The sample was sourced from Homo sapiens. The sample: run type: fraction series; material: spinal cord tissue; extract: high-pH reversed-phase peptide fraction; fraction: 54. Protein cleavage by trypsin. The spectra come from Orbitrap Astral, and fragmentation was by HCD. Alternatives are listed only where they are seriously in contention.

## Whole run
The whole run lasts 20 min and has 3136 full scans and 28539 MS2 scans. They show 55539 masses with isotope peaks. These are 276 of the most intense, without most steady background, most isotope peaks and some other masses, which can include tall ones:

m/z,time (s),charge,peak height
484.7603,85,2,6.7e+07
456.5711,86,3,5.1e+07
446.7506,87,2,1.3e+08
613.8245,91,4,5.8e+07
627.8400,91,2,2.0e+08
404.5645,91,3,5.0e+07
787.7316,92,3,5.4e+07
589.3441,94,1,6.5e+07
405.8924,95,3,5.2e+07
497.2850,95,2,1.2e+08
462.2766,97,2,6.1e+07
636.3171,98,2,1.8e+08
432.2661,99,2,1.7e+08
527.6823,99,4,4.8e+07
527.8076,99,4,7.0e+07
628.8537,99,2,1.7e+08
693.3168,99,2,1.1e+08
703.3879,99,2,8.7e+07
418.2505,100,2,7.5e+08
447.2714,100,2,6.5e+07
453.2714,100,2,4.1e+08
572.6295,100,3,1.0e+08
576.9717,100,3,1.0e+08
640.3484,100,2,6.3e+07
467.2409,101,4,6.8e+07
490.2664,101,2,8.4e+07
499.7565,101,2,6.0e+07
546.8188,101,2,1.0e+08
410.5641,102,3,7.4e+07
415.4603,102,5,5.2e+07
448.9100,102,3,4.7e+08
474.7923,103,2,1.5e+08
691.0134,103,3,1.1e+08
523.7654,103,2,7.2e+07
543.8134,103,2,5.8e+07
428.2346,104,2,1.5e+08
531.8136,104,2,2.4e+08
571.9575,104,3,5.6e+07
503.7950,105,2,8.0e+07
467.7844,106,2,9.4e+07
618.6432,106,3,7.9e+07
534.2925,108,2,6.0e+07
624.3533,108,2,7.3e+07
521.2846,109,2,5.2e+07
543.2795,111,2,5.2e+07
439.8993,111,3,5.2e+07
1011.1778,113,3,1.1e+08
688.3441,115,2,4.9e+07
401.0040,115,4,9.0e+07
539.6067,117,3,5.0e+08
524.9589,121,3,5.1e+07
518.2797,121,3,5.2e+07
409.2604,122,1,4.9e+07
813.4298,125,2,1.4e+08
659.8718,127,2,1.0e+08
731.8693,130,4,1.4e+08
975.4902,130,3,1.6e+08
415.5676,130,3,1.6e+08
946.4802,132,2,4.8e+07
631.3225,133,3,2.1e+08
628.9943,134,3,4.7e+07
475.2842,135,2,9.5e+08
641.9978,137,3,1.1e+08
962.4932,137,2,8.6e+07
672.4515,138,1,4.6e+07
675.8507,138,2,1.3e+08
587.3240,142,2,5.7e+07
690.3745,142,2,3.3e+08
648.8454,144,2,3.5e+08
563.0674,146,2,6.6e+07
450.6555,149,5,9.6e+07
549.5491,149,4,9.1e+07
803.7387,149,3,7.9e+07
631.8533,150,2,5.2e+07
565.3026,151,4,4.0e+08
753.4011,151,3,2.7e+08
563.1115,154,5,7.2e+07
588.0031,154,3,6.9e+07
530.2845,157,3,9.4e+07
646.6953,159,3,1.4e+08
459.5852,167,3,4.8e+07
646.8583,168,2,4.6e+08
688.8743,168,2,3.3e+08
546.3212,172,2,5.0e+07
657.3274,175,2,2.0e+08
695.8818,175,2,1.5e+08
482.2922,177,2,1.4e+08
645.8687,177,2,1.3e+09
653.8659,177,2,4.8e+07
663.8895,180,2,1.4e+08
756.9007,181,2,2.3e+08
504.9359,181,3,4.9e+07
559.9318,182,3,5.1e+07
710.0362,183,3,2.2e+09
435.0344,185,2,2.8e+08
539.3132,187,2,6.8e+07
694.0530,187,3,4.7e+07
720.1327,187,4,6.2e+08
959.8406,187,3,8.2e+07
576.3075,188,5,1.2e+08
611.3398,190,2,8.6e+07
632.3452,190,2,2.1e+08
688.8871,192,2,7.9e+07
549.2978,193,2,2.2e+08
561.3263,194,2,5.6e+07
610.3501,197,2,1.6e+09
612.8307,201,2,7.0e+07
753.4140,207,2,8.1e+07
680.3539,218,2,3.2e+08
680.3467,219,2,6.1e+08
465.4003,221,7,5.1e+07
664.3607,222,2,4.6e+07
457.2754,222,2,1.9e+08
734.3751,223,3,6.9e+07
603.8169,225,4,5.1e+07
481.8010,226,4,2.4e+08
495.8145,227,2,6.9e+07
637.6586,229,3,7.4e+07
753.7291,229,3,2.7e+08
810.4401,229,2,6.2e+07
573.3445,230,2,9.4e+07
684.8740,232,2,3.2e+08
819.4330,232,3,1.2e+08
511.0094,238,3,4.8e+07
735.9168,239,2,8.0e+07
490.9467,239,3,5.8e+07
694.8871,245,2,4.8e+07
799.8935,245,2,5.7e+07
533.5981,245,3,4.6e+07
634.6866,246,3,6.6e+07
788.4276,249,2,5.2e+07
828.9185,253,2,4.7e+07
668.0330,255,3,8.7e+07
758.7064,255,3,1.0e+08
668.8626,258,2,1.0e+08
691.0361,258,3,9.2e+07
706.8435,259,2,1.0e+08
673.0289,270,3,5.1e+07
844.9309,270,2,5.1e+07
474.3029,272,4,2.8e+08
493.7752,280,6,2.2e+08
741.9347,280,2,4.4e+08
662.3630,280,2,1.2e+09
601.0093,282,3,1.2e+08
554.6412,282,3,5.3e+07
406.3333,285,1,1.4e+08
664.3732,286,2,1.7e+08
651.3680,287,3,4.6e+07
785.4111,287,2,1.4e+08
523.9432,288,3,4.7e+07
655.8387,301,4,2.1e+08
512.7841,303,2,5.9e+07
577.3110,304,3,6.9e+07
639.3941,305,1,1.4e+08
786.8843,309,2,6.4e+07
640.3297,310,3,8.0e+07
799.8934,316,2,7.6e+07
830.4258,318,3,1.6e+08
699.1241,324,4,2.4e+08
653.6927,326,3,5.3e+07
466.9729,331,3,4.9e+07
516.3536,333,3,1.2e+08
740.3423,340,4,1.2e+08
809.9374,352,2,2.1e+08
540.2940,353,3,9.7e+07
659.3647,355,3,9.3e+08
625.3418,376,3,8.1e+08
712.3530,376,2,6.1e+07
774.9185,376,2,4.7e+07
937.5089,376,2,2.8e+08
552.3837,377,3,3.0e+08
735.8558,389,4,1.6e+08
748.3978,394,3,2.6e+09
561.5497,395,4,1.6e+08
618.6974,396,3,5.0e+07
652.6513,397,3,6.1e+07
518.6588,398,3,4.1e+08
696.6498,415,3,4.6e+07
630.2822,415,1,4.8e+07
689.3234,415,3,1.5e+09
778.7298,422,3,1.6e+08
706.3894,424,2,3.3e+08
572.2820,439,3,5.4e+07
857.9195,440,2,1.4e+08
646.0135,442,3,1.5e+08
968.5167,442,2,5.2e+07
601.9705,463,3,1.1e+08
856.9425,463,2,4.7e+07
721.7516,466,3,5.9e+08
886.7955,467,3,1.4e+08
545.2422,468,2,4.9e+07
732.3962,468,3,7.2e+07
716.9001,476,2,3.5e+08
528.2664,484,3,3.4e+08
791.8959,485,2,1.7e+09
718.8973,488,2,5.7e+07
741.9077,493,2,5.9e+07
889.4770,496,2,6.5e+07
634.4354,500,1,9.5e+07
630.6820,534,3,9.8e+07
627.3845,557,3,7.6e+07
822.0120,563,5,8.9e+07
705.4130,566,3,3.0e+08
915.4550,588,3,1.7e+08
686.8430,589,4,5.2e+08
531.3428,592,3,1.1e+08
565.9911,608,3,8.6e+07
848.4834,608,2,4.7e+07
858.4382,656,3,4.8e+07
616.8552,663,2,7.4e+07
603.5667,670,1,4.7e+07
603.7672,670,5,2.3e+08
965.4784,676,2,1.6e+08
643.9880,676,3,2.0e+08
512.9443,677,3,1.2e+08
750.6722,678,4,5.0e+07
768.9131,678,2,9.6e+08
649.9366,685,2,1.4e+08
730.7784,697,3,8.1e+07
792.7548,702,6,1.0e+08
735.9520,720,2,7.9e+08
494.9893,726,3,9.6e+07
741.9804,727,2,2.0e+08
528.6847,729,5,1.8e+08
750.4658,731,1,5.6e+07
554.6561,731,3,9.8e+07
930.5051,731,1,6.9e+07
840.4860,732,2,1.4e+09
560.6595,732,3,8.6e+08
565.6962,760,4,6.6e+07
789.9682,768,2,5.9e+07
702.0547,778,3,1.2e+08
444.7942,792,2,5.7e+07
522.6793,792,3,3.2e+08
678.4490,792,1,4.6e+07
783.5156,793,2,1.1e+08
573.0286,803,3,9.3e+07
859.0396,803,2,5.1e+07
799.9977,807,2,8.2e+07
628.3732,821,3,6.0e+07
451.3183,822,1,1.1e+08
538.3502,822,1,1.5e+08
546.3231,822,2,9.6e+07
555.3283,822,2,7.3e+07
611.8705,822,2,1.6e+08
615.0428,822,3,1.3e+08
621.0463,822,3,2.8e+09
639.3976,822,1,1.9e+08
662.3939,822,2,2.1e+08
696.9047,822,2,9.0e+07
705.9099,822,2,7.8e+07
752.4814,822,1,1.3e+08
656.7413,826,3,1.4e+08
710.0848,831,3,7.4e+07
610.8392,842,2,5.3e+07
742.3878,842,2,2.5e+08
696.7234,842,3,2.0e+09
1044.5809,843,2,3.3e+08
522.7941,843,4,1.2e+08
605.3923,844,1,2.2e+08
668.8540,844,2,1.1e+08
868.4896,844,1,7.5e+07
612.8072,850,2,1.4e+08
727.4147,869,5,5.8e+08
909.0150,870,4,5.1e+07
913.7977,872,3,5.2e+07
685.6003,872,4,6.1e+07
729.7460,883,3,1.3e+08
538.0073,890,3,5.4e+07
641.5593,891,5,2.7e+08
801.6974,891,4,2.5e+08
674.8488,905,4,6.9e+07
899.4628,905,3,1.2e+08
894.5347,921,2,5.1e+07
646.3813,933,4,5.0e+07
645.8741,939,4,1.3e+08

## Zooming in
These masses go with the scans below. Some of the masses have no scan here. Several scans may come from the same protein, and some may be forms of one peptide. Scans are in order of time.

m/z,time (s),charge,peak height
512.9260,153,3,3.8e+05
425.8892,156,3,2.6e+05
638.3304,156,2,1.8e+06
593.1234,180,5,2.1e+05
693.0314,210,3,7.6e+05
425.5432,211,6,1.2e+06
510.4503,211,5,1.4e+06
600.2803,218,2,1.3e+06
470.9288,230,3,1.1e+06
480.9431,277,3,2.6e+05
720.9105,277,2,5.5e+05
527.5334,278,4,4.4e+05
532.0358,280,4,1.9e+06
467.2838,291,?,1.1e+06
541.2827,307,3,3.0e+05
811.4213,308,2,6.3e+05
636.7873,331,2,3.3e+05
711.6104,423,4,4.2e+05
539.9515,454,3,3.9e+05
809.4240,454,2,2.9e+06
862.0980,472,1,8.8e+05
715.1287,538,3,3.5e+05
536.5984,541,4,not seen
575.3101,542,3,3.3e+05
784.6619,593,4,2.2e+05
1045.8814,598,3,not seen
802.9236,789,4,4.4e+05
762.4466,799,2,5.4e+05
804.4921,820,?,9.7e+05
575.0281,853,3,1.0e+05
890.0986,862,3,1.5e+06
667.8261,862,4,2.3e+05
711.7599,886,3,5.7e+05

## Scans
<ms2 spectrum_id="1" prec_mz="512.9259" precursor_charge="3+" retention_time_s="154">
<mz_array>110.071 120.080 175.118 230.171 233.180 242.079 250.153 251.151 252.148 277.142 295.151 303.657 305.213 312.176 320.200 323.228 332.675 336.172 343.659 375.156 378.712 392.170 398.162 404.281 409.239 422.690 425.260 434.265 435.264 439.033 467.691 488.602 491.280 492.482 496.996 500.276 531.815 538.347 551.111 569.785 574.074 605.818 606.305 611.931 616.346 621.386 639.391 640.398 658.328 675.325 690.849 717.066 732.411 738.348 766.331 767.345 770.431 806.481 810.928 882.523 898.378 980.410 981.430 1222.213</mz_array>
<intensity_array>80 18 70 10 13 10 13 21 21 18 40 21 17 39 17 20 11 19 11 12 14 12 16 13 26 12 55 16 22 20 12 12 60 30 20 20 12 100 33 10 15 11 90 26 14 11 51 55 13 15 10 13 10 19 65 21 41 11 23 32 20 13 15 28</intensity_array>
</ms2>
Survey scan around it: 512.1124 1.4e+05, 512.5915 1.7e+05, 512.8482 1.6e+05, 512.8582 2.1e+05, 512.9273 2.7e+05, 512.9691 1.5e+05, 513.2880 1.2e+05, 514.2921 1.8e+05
Assignments: y1 +R = 175.118; y2 +H = 312.176; y3 +I = 425.260; y4 +I = 538.347; y5 +T = 639.391; y5 2+ = 320.200; y6 +M = 770.431; b2 +[TMTpro]-EG = 491.280; b3 +D = 606.305; b4 +C[Carbamidomethyl] = 766.331; y2-NH3 = 295.151; y5-H2O = 621.386; b6-H2O = 980.410; int(IH) = 251.151; imm(H) = 110.071; tag ion = 305.213; y5 isotope = 640.398
Proposed peptide: [TMTpro]-EGDC[Carbamidomethyl]MTIIHR selected as M+1
Confidence: 99%
From: Apoptosis-stimulating of p53 protein 2 (TP53BP2, Q13625)

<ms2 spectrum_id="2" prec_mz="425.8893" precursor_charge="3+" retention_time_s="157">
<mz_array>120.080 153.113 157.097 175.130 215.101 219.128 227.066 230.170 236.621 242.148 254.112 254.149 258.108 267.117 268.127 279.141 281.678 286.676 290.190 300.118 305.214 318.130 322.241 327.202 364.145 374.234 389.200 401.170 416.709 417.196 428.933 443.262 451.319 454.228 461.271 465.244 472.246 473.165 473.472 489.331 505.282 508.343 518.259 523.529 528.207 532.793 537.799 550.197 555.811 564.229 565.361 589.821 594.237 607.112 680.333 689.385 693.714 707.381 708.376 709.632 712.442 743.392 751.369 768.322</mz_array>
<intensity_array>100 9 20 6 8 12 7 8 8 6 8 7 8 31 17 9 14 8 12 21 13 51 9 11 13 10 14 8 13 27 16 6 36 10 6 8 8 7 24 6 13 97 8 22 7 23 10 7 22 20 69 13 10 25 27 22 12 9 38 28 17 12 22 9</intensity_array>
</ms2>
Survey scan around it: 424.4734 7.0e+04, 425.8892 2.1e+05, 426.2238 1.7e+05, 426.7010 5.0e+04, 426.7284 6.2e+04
Assignments: y1 +K[TMTpro] = 451.319; y2 +G = 508.343; y3 +G = 565.361; y4 +F = 712.442; b3 +TTD = 318.130; b4 +V = 417.196; b5 +M[Oxidation] = 564.229; b7 +FG = 768.322; b3-H2O = 300.118; a4 = 389.200; imm(F) = 120.080; tag ion = 305.214
Proposed peptide: TTDVM[Oxidation]FGGK[TMTpro]
Confidence: 99%
From: S-adenosylhomocysteine hydrolase-like protein 1 (AHCYL1, O43865)

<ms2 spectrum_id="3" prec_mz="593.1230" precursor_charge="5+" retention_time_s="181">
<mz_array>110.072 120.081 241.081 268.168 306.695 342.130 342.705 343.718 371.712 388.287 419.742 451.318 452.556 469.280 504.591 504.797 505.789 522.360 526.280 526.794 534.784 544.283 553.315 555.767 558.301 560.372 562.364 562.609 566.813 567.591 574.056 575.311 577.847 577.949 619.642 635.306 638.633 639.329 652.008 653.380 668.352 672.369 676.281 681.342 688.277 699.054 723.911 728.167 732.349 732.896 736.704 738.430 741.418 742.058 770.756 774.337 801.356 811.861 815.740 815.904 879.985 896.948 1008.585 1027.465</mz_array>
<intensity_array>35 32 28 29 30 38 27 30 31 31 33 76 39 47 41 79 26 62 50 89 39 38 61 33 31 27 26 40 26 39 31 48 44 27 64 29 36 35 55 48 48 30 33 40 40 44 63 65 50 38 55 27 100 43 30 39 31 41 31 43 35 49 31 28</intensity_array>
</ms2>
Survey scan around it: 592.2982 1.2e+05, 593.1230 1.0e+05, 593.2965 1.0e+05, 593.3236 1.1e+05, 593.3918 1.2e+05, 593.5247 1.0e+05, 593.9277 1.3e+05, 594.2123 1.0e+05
Assignments: y1 +K[TMTpro] = 451.318; y2 +A = 522.360; y4 +SE = 738.430; y12 3+ = 652.008; b3 2+ +[TMTpro]-VAH = 306.695; b4 +E = 741.418; b5 2+ +P = 419.742; b6 2+ +V = 469.280; b7 +A = 1008.585; b7 2+ = 504.797; b8 2+ +P = 553.315; b14 3+ = 699.054; b15 3+ +E = 742.058; int(PVA) = 268.168; int(PED) = 342.130; imm(H) = 110.072
Proposed peptide: [TMTpro]-VAHEPVAPPEDK[TMTpro]ESESEAK[TMTpro]
Confidence: 99%
From: Phosphatidate cytidylyltransferase 2 (CDS2, O95674)

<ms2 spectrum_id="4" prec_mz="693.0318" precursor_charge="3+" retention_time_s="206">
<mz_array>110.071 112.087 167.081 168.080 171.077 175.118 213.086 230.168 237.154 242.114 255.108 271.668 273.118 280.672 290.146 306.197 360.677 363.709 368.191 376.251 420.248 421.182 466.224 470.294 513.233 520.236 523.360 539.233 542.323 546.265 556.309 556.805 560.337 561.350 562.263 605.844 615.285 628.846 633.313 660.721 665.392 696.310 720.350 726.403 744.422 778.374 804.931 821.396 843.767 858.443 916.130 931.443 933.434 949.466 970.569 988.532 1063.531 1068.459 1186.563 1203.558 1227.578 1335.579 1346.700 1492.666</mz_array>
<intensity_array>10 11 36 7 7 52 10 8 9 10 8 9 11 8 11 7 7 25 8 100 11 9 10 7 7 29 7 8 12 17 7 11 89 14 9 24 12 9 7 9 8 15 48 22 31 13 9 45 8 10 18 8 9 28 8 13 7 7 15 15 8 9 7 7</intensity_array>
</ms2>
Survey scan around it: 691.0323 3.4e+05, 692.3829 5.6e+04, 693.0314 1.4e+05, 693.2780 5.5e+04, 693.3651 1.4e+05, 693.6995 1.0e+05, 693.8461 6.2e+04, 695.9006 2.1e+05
Assignments: y1 +R = 175.118; y2 +D = 290.146; y4 +ET = 520.236; y5 +I = 633.313; y6 +S = 720.350; y6 2+ = 360.677; y7 +T = 821.396; y8 +Q = 949.466; b1 +[TMTpro]-A = 376.251; b3 +PS = 560.337; b5 +PS = 744.422; b9 2+ = 628.846; y2-NH3 = 273.118; y8-H2O = 931.443; y8-H2O 2+ = 466.224; y10-NH3 = 1203.558; b3-H2O = 542.323; b5-H2O = 726.403; b8-NH3 2+ = 556.309; imm(R-NH3) = 112.087
Proposed peptide: [TMTpro]-APSPSIN[Deamidated]RQTSIETDR
Confidence: 85%
Close rivals: other, probability 15%
From: Rab5 GDP/GTP exchange factor (RABGEF1, Q9UJ41)

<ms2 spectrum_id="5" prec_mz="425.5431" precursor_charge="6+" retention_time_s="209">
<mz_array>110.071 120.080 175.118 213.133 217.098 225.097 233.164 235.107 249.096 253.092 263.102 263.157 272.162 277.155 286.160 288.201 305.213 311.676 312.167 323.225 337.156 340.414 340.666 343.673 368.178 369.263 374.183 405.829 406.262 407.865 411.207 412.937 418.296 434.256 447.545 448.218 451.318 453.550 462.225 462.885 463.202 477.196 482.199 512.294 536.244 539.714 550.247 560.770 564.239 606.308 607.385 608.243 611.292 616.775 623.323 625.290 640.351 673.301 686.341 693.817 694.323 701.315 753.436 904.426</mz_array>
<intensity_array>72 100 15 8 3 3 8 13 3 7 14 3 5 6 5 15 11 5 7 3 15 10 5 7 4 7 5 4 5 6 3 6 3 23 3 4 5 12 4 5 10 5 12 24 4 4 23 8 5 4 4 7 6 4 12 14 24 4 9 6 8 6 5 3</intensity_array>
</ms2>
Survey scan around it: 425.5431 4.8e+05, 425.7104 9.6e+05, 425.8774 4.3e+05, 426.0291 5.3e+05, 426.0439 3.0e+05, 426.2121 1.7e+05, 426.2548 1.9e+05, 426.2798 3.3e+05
Assignments: y1 +R = 175.118; y2 +I = 288.201; y3 2+ +H = 213.133; y4 +S = 512.294; y5 +Q = 640.351; y6 +I = 753.436; b1 +[TMTpro]-E = 434.256; b2 2+ +H = 286.160; b3 +D = 686.341; b3 2+ = 343.673; b6 2+ +YRD = 560.770; b6 3+ = 374.183; b7 2+ +E = 625.290; b8 2+ +H = 693.817; b8 3+ = 462.885; b10 3+ +FD = 550.247; y5-NH3 = 623.323; y5-H2O 2+ = 311.676; y5-NH3 2+ = 312.167; b2-H2O 2+ = 277.155; b7-NH3 2+ = 616.775; a1 = 406.262; int(SH) = 225.097; int(FD-CO) = 235.107; int(HD) = 253.092; int(FD) = 263.102; int(YRDE) = 564.239; imm(H) = 110.071; imm(F) = 120.080; tag ion = 305.213; b8 2+ isotope = 694.323
Proposed peptide: [TMTpro]-EHDYRDEHFDFIQSHIR
Confidence: 99%
From: Cytoplasmic dynein 1 light intermediate chain 1 (DYNC1LI1, Q9Y6G9)

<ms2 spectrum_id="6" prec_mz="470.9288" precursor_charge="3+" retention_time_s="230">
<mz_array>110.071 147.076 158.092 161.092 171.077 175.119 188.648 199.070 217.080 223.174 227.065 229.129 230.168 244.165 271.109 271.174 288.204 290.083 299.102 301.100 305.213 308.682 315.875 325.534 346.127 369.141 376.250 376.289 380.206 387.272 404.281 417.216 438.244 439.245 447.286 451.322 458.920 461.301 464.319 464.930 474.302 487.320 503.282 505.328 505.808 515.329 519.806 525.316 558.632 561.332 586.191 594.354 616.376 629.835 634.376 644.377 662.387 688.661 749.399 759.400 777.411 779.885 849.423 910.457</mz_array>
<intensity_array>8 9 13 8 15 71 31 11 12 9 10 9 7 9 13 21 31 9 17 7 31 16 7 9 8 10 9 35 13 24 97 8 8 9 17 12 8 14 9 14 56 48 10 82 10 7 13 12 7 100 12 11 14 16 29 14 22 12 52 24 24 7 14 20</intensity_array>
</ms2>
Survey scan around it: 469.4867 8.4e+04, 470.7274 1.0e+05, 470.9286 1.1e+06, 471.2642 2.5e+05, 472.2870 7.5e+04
Assignments: y1 +R = 175.119; y2 +L = 288.204; y3 +V = 387.272; y4 +S = 474.302; y5 +S = 561.332; y6 +T = 662.387; y7 +D = 777.411; b1 +[TMTpro]-V = 404.281; b2 +T = 505.328; b3 +E = 634.376; b4 +D = 749.399; y1-NH3 = 158.092; y2-NH3 = 271.174; y6-H2O = 644.377; y7-H2O = 759.400; y7-H2O 2+ = 380.206; b2-H2O = 487.320; a1 = 376.289; parent-H2O 3+ = 464.930; int(DT-H2O) = 199.070; int(DT) = 217.080; int(TED) = 346.127; tag ion = 305.213
Proposed peptide: [TMTpro]-VTEDTSSVLR
Confidence: 99%
From: Propionyl-CoA carboxylase alpha chain, mitochondrial (PCCA, P05165)

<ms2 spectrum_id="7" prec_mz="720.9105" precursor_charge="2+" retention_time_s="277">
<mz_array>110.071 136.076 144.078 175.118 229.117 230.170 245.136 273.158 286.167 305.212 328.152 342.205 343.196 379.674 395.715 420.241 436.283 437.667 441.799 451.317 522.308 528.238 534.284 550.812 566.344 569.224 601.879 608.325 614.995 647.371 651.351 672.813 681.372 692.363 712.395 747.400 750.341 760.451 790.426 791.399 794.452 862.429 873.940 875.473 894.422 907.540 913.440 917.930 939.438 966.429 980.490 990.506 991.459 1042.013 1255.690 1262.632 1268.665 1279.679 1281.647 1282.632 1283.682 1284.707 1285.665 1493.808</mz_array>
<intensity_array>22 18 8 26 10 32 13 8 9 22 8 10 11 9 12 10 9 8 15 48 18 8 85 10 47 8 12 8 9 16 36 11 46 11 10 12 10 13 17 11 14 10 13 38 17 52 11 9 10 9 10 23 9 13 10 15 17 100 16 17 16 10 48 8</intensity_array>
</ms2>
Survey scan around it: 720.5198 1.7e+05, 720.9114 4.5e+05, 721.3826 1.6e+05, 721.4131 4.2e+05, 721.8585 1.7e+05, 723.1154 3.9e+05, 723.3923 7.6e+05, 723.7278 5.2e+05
Assignments: y1 +K[TMTpro] = 451.317; y2 +D = 566.344; y3 +D = 681.372; y4 +I = 794.452; y5 +L = 907.540; b2 +[TMTpro]-ND = 534.284; b3 +L = 647.371; b4 +I = 760.451; b5 +D = 875.473; b6 +D = 990.506; parent-NH3 2+ = 712.395; tag ion = 305.212
Proposed peptide: [TMTpro]-NDLIDDK[TMTpro]
Confidence: 95%
From: Vacuolar protein sorting-associated protein 8 homolog (VPS8, Q8N3P4)

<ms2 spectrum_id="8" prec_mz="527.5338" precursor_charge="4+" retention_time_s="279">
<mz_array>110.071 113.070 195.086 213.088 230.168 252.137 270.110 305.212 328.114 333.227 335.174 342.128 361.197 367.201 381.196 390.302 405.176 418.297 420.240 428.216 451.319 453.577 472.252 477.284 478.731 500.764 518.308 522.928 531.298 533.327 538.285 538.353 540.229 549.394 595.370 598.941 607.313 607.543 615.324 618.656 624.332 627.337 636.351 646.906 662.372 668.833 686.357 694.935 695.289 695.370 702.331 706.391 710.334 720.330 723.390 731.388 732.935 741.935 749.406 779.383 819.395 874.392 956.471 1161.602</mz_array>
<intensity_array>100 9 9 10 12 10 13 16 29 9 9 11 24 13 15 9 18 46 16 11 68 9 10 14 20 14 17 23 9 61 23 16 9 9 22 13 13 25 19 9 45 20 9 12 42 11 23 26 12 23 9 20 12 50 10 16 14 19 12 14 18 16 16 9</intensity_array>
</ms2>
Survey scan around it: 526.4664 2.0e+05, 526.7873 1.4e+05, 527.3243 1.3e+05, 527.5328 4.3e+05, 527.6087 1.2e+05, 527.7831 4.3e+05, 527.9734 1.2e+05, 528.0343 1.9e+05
Assignments: y1 +K[TMTpro] = 451.319; y7 2+ = 538.285; y9 2+ +LT[Dehydrated] = 636.351; y10 3+ +S = 453.577; y11 2+ +S = 723.390; b1 +[TMTpro]-I = 418.297; b2 +D = 533.327; b3 +E = 662.372; b4 +S = 749.406; b12 2+ = 779.383; y6-H2O 2+ = 500.764; y9-H2O 2+ = 627.337; b4-H2O = 731.388; a1 = 390.302; int(T[Dehydrated]GE) = 270.110; imm(H) = 110.071
Proposed peptide: [TMTpro]-IDESSLT[Dehydrated]GESDHVK[TMTpro]
Confidence: 60%
Close rivals: [TMTpro]-IDESSLTGES[Dehydrated]DHVK[TMTpro], probability 5%; [TMTpro]-IDESSLTGESD[Dehydrated]HVK[TMTpro], probability 5%; [TMTpro]-IDESS[Dehydrated]LTGESDHVK[TMTpro], probability 5%; other, probability 25%
Localization is not certain.
From: Plasma membrane calcium-transporting ATPase 4 (ATP2B4, P23634) (or a close relative), if the peptide is right

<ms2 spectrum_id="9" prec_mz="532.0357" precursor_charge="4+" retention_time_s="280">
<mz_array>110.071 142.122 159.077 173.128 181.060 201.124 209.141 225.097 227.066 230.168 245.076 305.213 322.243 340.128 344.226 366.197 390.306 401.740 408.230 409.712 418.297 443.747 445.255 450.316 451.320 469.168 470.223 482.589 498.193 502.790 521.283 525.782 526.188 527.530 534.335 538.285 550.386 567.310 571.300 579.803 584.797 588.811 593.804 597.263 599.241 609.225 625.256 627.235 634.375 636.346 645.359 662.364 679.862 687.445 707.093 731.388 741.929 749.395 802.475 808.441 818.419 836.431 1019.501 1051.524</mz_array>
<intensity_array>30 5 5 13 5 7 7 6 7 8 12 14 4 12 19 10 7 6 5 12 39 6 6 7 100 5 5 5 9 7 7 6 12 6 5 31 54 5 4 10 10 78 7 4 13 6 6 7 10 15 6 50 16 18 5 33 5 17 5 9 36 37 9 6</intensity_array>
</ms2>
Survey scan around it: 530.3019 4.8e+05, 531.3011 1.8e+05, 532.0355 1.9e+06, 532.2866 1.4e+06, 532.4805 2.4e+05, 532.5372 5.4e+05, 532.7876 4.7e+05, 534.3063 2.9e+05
Assignments: y1 +K[TMTpro] = 451.320; y2 +V = 550.386; y3 +H = 687.445; y3 2+ = 344.226; y4 +D = 802.475; y4 2+ = 401.740; y5 2+ +S = 445.255; y7 2+ +GE = 538.285; y8 2+ +T = 588.811; y9 2+ +L = 645.359; b1 +[TMTpro]-I = 418.297; b3 +DE = 662.364; b4 +S = 749.395; b5 +S = 836.431; y8-H2O 2+ = 579.803; y9-H2O 2+ = 636.346; y10-H2O 2+ = 679.862; b4-H2O = 731.388; b5-H2O = 818.419; a1 = 390.306; a3 = 634.375; parent-H2O 4+ = 527.530; int(TG) = 159.077; int(SL-CO) = 173.128; int(SL) = 201.124; int(DE-H2O) = 227.066; int(DE) = 245.076; int(ESDH) = 469.168; imm(H) = 110.071; tag ion = 305.213
Proposed peptide: [TMTpro]-IDESSLTGESDHVK[TMTpro]
Confidence: 99%
From: Plasma membrane calcium-transporting ATPase 4 (ATP2B4, P23634) (or a close relative)

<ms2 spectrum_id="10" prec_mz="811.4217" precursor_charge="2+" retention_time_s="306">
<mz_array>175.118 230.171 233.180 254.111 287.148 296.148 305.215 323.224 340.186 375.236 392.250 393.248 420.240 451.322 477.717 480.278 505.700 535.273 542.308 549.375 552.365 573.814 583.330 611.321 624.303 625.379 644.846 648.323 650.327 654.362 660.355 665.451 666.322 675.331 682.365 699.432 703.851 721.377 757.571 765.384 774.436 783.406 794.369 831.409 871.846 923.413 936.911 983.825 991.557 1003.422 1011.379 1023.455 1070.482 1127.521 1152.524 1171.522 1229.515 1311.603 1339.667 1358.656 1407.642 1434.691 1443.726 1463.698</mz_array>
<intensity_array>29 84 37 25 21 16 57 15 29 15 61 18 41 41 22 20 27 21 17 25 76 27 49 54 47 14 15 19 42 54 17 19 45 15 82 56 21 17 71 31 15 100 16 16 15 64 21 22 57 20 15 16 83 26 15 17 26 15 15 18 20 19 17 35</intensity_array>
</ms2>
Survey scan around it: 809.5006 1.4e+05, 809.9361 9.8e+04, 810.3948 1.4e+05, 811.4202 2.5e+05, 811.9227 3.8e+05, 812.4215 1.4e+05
Assignments: y1 +K[TMTpro] = 451.322; y2 +T = 552.365; y3 +F = 699.432; b1 +[TMTpro]-D = 420.240; b2 +D = 535.273; b3 +M = 666.322; b4 +Q = 794.369; b5 +E = 923.413; b6 +F = 1070.482; b7 +T = 1171.522; a1 = 392.250; tag ion = 305.215
Proposed peptide: [TMTpro]-DDMQEFTK[TMTpro]
Confidence: 99%
From: S-adenosylhomocysteine hydrolase-like protein 1 (AHCYL1, O43865)

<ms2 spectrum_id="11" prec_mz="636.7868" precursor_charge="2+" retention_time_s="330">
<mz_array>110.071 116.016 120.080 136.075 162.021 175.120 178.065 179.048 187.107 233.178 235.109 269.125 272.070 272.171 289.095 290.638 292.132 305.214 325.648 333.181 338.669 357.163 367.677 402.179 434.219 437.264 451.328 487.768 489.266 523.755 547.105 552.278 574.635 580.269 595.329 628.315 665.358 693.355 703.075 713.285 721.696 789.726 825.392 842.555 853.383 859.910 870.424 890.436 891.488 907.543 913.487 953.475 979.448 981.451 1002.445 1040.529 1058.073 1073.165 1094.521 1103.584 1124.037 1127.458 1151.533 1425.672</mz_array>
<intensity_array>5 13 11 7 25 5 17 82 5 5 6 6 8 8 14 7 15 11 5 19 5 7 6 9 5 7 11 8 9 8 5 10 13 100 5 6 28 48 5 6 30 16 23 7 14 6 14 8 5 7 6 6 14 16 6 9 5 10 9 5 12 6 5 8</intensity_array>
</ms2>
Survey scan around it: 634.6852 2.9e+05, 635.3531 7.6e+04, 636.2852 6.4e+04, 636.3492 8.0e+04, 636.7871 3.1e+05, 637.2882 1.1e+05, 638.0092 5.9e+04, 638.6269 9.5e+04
Assignments: y1 +C[Carbamidomethyl] = 179.048; y2 +L = 292.132; b2 +[TMTpro]-DC[Carbamidomethyl] = 580.269; b3 +L = 693.355; b4 +C[Carbamidomethyl] = 853.383; b5 +Q = 981.451; b6 +L = 1094.521; y3-H2O = 402.179; a2 = 552.278; a3 = 665.358; a4 = 825.392; tag ion = 305.214
Proposed peptide: [TMTpro]-DC[Carbamidomethyl]LC[Carbamidomethyl]QLC[Carbamidomethyl]
Confidence: 95%
From: Actin-binding LIM protein 1 (ABLIM1, O14639)

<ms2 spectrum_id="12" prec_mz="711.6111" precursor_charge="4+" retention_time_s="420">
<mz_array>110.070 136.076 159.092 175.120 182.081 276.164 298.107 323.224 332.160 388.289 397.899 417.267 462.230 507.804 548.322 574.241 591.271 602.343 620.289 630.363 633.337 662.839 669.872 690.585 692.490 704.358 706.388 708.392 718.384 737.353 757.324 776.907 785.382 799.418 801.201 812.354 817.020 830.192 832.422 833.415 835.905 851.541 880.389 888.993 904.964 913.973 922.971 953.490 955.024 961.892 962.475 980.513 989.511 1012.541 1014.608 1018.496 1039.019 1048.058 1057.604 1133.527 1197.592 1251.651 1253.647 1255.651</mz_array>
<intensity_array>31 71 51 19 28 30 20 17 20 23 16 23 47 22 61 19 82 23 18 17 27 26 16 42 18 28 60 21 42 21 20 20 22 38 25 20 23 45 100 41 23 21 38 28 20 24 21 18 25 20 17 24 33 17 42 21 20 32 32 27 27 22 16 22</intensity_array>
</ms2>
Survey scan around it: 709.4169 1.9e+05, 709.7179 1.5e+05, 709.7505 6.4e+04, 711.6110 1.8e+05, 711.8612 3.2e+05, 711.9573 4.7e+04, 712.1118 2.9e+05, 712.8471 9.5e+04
Assignments: y1 +R = 175.120; y2 +T = 276.164; y4 +GE = 462.230; y5 +E = 591.271; y6 +L = 704.358; y8 +GA = 832.422; y9 +W = 1018.496; y10 +D = 1133.527; b3 +YPA = 332.160; b6 +LHK[TMTpro] = 1014.608; b6 2+ = 507.804; b11 2+ = 799.418; y5-NH3 = 574.241; b13-NH3 2+ = 904.964; int(PALHK[TMTpro]) = 851.541; imm(H) = 110.070; imm(Y) = 136.076; imm(W) = 159.092
Proposed peptide: YPALHK[TMTpro]PENQDIDWGALEGETR
Confidence: 99%
From: Plastin-2 (LCP1, P13796)

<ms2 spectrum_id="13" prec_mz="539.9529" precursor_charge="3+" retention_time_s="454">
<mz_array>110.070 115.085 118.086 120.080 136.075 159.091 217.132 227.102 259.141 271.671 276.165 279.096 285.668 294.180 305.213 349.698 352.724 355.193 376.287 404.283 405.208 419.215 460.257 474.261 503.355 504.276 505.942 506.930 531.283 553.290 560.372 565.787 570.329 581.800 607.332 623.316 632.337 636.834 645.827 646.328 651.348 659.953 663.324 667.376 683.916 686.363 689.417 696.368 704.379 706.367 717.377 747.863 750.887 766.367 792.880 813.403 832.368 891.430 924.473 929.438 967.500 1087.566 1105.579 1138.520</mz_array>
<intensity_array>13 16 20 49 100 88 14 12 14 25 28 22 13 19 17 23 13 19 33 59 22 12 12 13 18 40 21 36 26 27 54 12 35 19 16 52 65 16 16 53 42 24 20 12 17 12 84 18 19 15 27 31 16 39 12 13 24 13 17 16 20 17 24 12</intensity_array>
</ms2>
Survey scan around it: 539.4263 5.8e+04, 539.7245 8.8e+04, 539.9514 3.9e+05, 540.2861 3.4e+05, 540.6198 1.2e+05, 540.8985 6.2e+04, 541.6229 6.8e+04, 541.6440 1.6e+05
Assignments: y2 +TR = 276.165; y3 +E = 405.208; y4 +V = 504.276; y5 +F = 651.348; y6 +D = 766.367; y7 +Y = 929.438; b1 +[TMTpro]-V = 404.283; b2 +V = 503.355; b3 +G = 560.372; b4 +E = 689.417; b6 +YD = 967.500; y2-NH3 = 259.141; a1 = 376.287; imm(F) = 120.080; imm(Y) = 136.075; tag ion = 305.213
Proposed peptide: [TMTpro]-VVGEYDFVETR
Confidence: 99%
From: Puromycin-sensitive aminopeptidase (NPEPPS, P55786) (or a close relative)

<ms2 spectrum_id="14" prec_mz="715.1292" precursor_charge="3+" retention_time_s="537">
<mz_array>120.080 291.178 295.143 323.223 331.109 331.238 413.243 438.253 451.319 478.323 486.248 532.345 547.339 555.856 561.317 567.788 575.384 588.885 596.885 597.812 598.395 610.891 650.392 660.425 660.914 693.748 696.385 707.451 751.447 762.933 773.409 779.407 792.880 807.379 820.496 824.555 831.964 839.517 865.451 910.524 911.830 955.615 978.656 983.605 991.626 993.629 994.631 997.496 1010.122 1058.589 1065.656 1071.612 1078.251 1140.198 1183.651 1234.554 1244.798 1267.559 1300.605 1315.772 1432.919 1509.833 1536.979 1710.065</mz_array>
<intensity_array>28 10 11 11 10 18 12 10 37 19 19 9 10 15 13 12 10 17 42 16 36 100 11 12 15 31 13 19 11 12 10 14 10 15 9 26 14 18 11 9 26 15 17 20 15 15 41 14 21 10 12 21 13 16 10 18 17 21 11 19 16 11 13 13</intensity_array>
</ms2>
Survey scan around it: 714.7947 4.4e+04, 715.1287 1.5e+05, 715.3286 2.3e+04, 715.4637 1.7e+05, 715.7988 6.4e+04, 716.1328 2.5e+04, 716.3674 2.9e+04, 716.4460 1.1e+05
Assignments: y1 +K[TMTpro] = 451.319; y2 +F = 598.395; y4 +LL = 824.555; b3 +[TMTpro]-K[TMTpro]LQ = 978.656; b5 2+ +NQ = 610.891; b6 2+ +V = 660.425; b7 +L = 1432.919; imm(F) = 120.080
Proposed peptide: [TMTpro]-K[TMTpro]LQNQVLLFK[TMTpro]
Confidence: 98%
From: Vacuolar protein sorting-associated protein 8 homolog (VPS8, Q8N3P4)

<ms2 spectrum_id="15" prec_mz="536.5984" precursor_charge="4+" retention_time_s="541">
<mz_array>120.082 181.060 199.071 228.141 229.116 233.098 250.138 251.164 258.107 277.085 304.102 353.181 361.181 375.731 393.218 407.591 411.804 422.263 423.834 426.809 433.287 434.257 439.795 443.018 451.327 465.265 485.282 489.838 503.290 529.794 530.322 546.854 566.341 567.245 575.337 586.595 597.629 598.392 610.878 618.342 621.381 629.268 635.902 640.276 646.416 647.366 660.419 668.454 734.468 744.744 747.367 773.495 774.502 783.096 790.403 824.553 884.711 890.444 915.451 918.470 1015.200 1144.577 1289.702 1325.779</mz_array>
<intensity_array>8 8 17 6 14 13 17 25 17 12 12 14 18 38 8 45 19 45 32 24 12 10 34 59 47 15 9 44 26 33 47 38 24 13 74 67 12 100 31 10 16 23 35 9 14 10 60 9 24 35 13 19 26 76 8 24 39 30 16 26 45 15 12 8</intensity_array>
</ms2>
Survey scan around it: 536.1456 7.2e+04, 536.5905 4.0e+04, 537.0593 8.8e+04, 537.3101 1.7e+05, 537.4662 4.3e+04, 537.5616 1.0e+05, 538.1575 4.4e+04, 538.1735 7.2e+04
Same neutral mass as scan 14, at another charge and at about the same time. Shared peaks include that scan's b5 2+, b6 2+, y1, y2 and y4.
Assignments: y1 +K[TMTpro] = 451.327; y2 +F = 598.392; y4 +LL = 824.553; b3 2+ +[TMTpro]-K[TMTpro]LQ = 489.838; b4 2+ +N = 546.854; b5 2+ +Q = 610.878; b6 2+ +V = 660.419; b8 2+ +LL = 773.495; imm(F) = 120.082
Proposed peptide: [TMTpro]-K[TMTpro]LQNQVLLFK[TMTpro]
Confidence: 99%
From: Vacuolar protein sorting-associated protein 8 homolog (VPS8, Q8N3P4)

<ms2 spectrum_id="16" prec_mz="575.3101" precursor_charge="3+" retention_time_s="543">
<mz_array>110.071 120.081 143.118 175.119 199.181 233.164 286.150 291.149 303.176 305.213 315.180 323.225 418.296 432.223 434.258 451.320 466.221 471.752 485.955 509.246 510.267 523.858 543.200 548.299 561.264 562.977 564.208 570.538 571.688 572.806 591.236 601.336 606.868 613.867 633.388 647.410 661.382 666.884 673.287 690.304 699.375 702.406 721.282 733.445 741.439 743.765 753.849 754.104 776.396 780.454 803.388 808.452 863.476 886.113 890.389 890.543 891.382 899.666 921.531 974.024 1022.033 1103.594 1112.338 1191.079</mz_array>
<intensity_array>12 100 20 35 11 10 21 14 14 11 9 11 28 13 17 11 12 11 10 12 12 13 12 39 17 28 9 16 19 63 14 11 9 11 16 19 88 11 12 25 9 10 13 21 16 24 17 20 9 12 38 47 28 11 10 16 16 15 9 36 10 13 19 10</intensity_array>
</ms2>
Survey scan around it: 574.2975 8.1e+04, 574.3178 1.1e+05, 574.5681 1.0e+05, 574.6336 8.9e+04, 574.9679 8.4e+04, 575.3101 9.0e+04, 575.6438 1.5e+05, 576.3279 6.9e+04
Assignments: y1 +R = 175.119; y2 +Q = 303.176; y3 +E = 432.223; y4 +E = 561.264; y5 +E = 690.304; y6 +L = 803.388; b1 +[TMTpro]-E = 434.258; b2 +N = 548.299; b3 +L = 661.382; b4 +F = 808.452; b5 +I = 921.531; y2-NH3 = 286.150; a3 = 633.388; a4 = 780.454; imm(F) = 120.081; tag ion = 305.213
Proposed peptide: [TMTpro]-ENLFILEEEQR
Confidence: 99%
From: Formimidoyltransferase-cyclodeaminase (FTCD, O95954)

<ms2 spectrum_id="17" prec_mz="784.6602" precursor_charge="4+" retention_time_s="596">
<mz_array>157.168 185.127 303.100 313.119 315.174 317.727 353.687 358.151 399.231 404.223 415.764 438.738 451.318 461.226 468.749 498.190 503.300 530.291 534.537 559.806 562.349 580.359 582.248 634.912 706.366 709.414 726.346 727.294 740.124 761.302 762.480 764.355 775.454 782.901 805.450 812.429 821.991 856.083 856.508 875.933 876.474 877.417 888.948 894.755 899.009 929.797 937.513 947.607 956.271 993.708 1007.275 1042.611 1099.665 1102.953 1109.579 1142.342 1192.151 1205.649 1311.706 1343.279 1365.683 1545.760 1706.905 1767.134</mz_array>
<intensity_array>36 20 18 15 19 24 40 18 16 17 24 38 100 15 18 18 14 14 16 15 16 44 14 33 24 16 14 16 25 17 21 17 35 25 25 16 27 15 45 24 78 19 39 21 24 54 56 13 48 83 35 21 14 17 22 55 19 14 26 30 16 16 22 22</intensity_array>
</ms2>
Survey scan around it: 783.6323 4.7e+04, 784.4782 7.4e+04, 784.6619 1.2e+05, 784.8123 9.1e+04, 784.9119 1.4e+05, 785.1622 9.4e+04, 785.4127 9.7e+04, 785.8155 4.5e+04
Assignments: y1 +K[TMTpro] = 451.318; y2 +E = 580.359; y3 +E = 709.414; y9 = 1365.683; y13 2+ = 888.948; b4 = 706.366; b5 +V = 805.450; b6 +A = 876.474; y2-H2O = 562.349; y5-NH3 2+ = 461.226
Proposed peptide: [TMTpro]-TQDGVALEIQPLNSQEGIDNEEK[TMTpro]
Confidence: 90%
From: Plasma membrane calcium-transporting ATPase 4 (ATP2B4, P23634)

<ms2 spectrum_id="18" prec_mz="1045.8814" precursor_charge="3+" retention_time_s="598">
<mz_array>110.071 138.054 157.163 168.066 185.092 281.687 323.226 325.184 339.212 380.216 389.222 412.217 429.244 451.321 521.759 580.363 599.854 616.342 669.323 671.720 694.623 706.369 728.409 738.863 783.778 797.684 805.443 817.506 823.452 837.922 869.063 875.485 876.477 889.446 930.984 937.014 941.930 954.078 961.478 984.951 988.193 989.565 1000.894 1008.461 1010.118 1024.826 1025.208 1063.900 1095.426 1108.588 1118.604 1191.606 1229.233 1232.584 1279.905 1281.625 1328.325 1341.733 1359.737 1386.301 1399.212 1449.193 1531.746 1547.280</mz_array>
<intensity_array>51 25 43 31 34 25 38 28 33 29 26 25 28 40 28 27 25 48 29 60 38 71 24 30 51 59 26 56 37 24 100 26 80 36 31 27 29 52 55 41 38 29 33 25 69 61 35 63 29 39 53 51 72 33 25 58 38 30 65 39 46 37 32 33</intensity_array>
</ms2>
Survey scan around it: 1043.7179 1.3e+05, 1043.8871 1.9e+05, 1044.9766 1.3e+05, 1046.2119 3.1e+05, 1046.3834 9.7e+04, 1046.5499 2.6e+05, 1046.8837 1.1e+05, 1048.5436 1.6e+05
Same neutral mass as scan 17, at another charge and at about the same time. The peaks in common include scan 17's b4, b5, b6, y1 and y2.
Assignments: y1 +K[TMTpro] = 451.321; y2 +E = 580.363; y4 +NE = 823.452; y7 +GID = 1108.588; b4 = 706.369; b5 +V = 805.443; b6 +A = 876.477; b7 +L = 989.565; b8 +E = 1118.604; b10 +IQ = 1359.737; b10-H2O = 1341.733
Proposed peptide: [TMTpro]-TQDGVALEIQPLNSQEGIDNEEK[TMTpro]
Confidence: 90%
From: Plasma membrane calcium-transporting ATPase 4 (ATP2B4, P23634)

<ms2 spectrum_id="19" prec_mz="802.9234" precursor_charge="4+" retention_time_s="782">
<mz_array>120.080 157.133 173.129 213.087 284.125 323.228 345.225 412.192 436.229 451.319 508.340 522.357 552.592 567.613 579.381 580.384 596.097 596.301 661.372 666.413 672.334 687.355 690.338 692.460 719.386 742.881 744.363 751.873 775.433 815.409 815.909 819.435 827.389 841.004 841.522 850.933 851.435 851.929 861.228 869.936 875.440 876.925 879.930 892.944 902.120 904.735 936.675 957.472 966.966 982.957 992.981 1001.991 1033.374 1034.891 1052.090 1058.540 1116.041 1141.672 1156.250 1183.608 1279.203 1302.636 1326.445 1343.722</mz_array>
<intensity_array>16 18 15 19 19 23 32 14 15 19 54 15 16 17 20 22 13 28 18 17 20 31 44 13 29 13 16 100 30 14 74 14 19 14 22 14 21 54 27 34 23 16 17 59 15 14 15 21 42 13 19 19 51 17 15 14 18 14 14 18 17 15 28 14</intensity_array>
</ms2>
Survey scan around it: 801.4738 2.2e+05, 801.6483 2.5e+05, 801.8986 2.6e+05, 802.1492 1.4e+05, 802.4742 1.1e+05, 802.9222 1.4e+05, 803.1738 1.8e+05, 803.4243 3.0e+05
Assignments: y1 +K[TMTpro] = 451.319; y2 +G = 508.340; y3 +A = 579.381; y4 +L = 692.460; y20 2+ = 1183.608; b12 2+ = 815.409; b13 2+ +A = 850.933; b14-NH3 2+ = 892.944; b15-NH3 2+ = 957.472; b16-NH3 2+ = 992.981; b13 2+ isotope = 851.435
Proposed peptide: [TMTpro]-DRPVAGEDDLEQATEALDSISLAGK[TMTpro]
Confidence: 90%
From: WD repeat-containing protein 81 (WDR81, Q562E7)

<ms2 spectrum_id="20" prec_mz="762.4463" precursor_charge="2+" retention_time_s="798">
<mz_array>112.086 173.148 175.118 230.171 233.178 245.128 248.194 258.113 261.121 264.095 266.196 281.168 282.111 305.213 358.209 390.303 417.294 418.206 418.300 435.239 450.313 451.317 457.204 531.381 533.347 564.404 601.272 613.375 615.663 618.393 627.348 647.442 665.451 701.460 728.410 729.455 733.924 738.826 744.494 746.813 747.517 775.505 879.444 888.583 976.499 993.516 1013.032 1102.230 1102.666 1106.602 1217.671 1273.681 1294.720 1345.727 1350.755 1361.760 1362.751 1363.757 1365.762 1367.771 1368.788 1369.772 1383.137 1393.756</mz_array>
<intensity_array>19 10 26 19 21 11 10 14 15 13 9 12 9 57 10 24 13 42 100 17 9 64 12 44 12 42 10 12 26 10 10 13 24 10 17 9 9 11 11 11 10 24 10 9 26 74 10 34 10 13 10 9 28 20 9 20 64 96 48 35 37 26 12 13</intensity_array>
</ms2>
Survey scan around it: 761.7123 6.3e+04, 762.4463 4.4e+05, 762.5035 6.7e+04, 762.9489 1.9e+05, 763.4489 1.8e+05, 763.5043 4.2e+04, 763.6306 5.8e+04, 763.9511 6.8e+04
Assignments: y1 +R = 175.118; y3 +PY = 435.239; y8 = 993.516; y9 +L = 1106.602; b1 +[TMTpro]-L = 418.300; b2 +L = 531.381; b4 +PF = 775.505; b5 +L = 888.583; y3-NH3 = 418.206; y7-NH3 = 879.444; y8-NH3 = 976.499; a1 = 390.303; imm(R-NH3) = 112.086; tag ion = 305.213
Proposed peptide: [TMTpro]-LLPFLSNPYR
Confidence: 99%
From: Apoptosis-stimulating of p53 protein 2 (TP53BP2, Q13625)

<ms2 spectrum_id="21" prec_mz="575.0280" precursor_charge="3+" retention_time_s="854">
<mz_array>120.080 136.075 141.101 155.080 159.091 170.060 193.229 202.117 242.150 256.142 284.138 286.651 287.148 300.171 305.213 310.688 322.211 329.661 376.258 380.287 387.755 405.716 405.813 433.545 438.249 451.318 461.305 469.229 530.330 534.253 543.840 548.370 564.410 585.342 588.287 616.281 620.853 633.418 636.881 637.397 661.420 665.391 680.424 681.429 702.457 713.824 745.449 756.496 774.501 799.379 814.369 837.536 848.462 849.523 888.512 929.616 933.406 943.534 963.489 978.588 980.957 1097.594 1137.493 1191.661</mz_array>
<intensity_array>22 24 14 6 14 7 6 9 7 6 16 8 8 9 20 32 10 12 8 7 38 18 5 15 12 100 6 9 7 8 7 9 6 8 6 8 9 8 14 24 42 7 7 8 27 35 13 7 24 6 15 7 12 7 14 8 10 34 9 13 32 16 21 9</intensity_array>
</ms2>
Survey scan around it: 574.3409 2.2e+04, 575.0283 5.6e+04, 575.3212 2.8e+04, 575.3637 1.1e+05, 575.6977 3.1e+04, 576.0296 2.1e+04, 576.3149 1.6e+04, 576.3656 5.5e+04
Assignments: y1 +K[TMTpro] = 451.318; y2 +W = 637.397; b4 = 661.420; b5 +I = 774.501; y2-NH3 2+ = 310.688; b3-H2O = 530.330; b5-H2O = 756.496; imm(W) = 159.091; tag ion = 305.213
Proposed peptide: [TMTpro]-AATLIQALWK[TMTpro]
Confidence: 98%
From: Dynein regulatory complex protein 10 (IQCD, Q96DY2)

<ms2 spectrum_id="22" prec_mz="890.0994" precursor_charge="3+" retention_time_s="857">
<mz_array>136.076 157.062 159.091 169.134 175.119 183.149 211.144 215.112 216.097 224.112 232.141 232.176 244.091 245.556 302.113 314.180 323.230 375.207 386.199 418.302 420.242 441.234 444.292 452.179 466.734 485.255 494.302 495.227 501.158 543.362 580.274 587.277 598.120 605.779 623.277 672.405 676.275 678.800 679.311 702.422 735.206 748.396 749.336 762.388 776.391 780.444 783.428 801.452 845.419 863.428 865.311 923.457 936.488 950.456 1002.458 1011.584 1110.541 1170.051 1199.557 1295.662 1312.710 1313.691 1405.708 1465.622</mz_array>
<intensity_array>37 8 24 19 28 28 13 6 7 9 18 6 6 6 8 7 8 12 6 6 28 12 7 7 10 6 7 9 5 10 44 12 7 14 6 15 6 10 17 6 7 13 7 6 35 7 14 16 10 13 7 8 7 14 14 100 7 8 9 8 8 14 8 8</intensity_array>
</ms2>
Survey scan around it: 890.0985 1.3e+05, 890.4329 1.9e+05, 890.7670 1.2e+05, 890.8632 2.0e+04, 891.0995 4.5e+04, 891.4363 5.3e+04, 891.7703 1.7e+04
Assignments: y1 +R = 175.119; y2 +G = 232.141; y4 +IV = 444.292; y5 +V = 543.362; y6 +E = 672.405; y7 +E = 801.452; y9 +PL = 1011.584; b1 +[TMTpro]-D = 420.242; b2 +C[Carbamidomethyl] = 580.274; b4 +PV = 776.391; b5 +S = 863.428; b6 +S = 950.456; y2-NH3 = 215.112; y3-NH3 = 314.180; y7-H2O = 783.428; y11-NH3 = 1295.662; b5-H2O = 845.419; a4 = 748.396; int(PL-CO) = 183.149; int(PL) = 211.144; int(NE-CO) = 216.097; int(NE) = 244.091; int(WD) = 302.113; int(SSYN) = 452.179; imm(Y) = 136.076; imm(W) = 159.091
Proposed peptide: [TMTpro]-DC[Carbamidomethyl]PVSSYNEWDPLEEVIVGR
Confidence: 99%
From: Glycine amidinotransferase, mitochondrial (GATM, P50440)

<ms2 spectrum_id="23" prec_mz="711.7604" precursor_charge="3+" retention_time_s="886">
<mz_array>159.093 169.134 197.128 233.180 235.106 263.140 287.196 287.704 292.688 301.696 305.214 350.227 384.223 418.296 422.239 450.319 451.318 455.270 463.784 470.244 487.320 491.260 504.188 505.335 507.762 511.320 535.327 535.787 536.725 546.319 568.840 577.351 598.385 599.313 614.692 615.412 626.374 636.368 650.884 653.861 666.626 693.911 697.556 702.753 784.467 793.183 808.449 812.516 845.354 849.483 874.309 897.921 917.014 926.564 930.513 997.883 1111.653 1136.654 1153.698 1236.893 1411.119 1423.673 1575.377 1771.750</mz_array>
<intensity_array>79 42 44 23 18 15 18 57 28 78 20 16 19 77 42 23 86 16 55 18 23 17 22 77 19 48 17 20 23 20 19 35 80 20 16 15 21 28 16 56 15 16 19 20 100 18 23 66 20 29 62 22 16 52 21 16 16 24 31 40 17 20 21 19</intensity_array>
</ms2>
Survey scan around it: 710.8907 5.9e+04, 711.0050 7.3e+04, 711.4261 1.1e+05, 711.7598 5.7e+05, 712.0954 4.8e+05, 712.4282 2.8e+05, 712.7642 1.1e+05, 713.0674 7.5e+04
Assignments: y1 +K[TMTpro] = 451.318; y2 +F = 598.385; y3 +W = 784.467; b1 +[TMTpro]-I = 418.296; b2 +S = 505.335; b5 +PPL = 812.516; b6 +N = 926.564; b8 +LN = 1153.698; y3-NH3 2+ = 384.223; y12-H2O 2+ = 849.483; b2-H2O = 487.320; b8-NH3 = 1136.654; int(PPLN) = 422.239; imm(W) = 159.093; tag ion = 305.214
Proposed peptide: [TMTpro]-ISPPLNLNPVWFK[TMTpro]
Confidence: 99%
From: Hydroxysteroid dehydrogenase-like protein 2 (HSDL2, Q6YN16)

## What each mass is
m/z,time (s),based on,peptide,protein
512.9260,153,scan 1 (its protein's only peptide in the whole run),[TMTpro]-EGDC[Carbamidomethyl]MTIIHR selected as M+1,TP53BP2 (rests on one peptide)
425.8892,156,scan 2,TTDVM[Oxidation]FGGK[TMTpro],AHCYL1
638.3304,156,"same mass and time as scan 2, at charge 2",TTDVM[Oxidation]FGGK[TMTpro],AHCYL1
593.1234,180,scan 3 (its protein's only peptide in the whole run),[TMTpro]-VAHEPVAPPEDK[TMTpro]ESESEAK[TMTpro],CDS2 (rests on one peptide)
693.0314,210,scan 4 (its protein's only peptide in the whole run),[TMTpro]-APSPSIN[Deamidated]RQTSIETDR,RABGEF1 (rests on one peptide)
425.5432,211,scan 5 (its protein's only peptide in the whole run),[TMTpro]-EHDYRDEHFDFIQSHIR,DYNC1LI1 (rests on one peptide)
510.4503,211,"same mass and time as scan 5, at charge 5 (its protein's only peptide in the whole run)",[TMTpro]-EHDYRDEHFDFIQSHIR,DYNC1LI1 (rests on one peptide)
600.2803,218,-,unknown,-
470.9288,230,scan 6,[TMTpro]-VTEDTSSVLR,PCCA
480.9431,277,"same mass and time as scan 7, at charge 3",[TMTpro]-NDLIDDK[TMTpro],VPS8
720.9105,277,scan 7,[TMTpro]-NDLIDDK[TMTpro],VPS8
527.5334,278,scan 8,[TMTpro]-IDESSLT[Dehydrated]GESDHVK[TMTpro] (uncertain),"ATP2B4 (or a close relative), if the peptide is right"
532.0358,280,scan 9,[TMTpro]-IDESSLTGESDHVK[TMTpro],ATP2B4 (or a close relative)
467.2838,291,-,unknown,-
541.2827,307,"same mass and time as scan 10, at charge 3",[TMTpro]-DDMQEFTK[TMTpro],AHCYL1
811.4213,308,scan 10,[TMTpro]-DDMQEFTK[TMTpro],AHCYL1
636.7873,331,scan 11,[TMTpro]-DC[Carbamidomethyl]LC[Carbamidomethyl]QLC[Carbamidomethyl],ABLIM1
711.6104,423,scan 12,YPALHK[TMTpro]PENQDIDWGALEGETR,LCP1
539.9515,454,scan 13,[TMTpro]-VVGEYDFVETR,NPEPPS (or a close relative)
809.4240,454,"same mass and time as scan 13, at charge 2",[TMTpro]-VVGEYDFVETR,NPEPPS (or a close relative)
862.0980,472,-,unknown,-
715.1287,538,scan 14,[TMTpro]-K[TMTpro]LQNQVLLFK[TMTpro],VPS8
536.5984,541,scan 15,[TMTpro]-K[TMTpro]LQNQVLLFK[TMTpro],VPS8
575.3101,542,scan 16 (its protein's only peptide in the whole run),[TMTpro]-ENLFILEEEQR,FTCD (rests on one peptide)
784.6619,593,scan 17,[TMTpro]-TQDGVALEIQPLNSQEGIDNEEK[TMTpro],ATP2B4
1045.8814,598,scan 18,[TMTpro]-TQDGVALEIQPLNSQEGIDNEEK[TMTpro],ATP2B4
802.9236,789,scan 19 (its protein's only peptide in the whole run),[TMTpro]-DRPVAGEDDLEQATEALDSISLAGK[TMTpro],WDR81 (rests on one peptide)
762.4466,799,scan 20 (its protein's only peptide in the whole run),[TMTpro]-LLPFLSNPYR,TP53BP2 (rests on one peptide)
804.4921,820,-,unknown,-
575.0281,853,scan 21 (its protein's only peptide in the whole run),[TMTpro]-AATLIQALWK[TMTpro],IQCD (rests on one peptide)
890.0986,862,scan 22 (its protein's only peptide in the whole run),[TMTpro]-DC[Carbamidomethyl]PVSSYNEWDPLEEVIVGR,GATM (rests on one peptide)
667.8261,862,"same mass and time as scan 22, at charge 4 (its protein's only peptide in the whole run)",[TMTpro]-DC[Carbamidomethyl]PVSSYNEWDPLEEVIVGR,GATM (rests on one peptide)
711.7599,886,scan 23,[TMTpro]-ISPPLNLNPVWFK[TMTpro],HSDL2

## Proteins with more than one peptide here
- Scans 1 and 20: 2 peptides of Apoptosis-stimulating of p53 protein 2 (TP53BP2, Q13625). These scans cover residues 702-711 and 1080-1089 of its 1128 residues.
- Scans 2 and 10: 2 peptides of S-adenosylhomocysteine hydrolase-like protein 1 (AHCYL1, O43865). These scans cover residues 46-53 and 304-312 of its 530 residues.
- Scans 7, 14 and 15: 2 peptides of Vacuolar protein sorting-associated protein 8 homolog (VPS8, Q8N3P4). These scans cover residues 49-55 and 994-1003 of its 1428 residues.
- Scans 9, 17 and 18: 2 peptides of Plasma membrane calcium-transporting ATPase 4 (ATP2B4, P23634). These scans cover residues 234-247 and 315-337 of its 1241 residues. 1 of the peptides could also come from a close relative. Scan 8 may belong here too.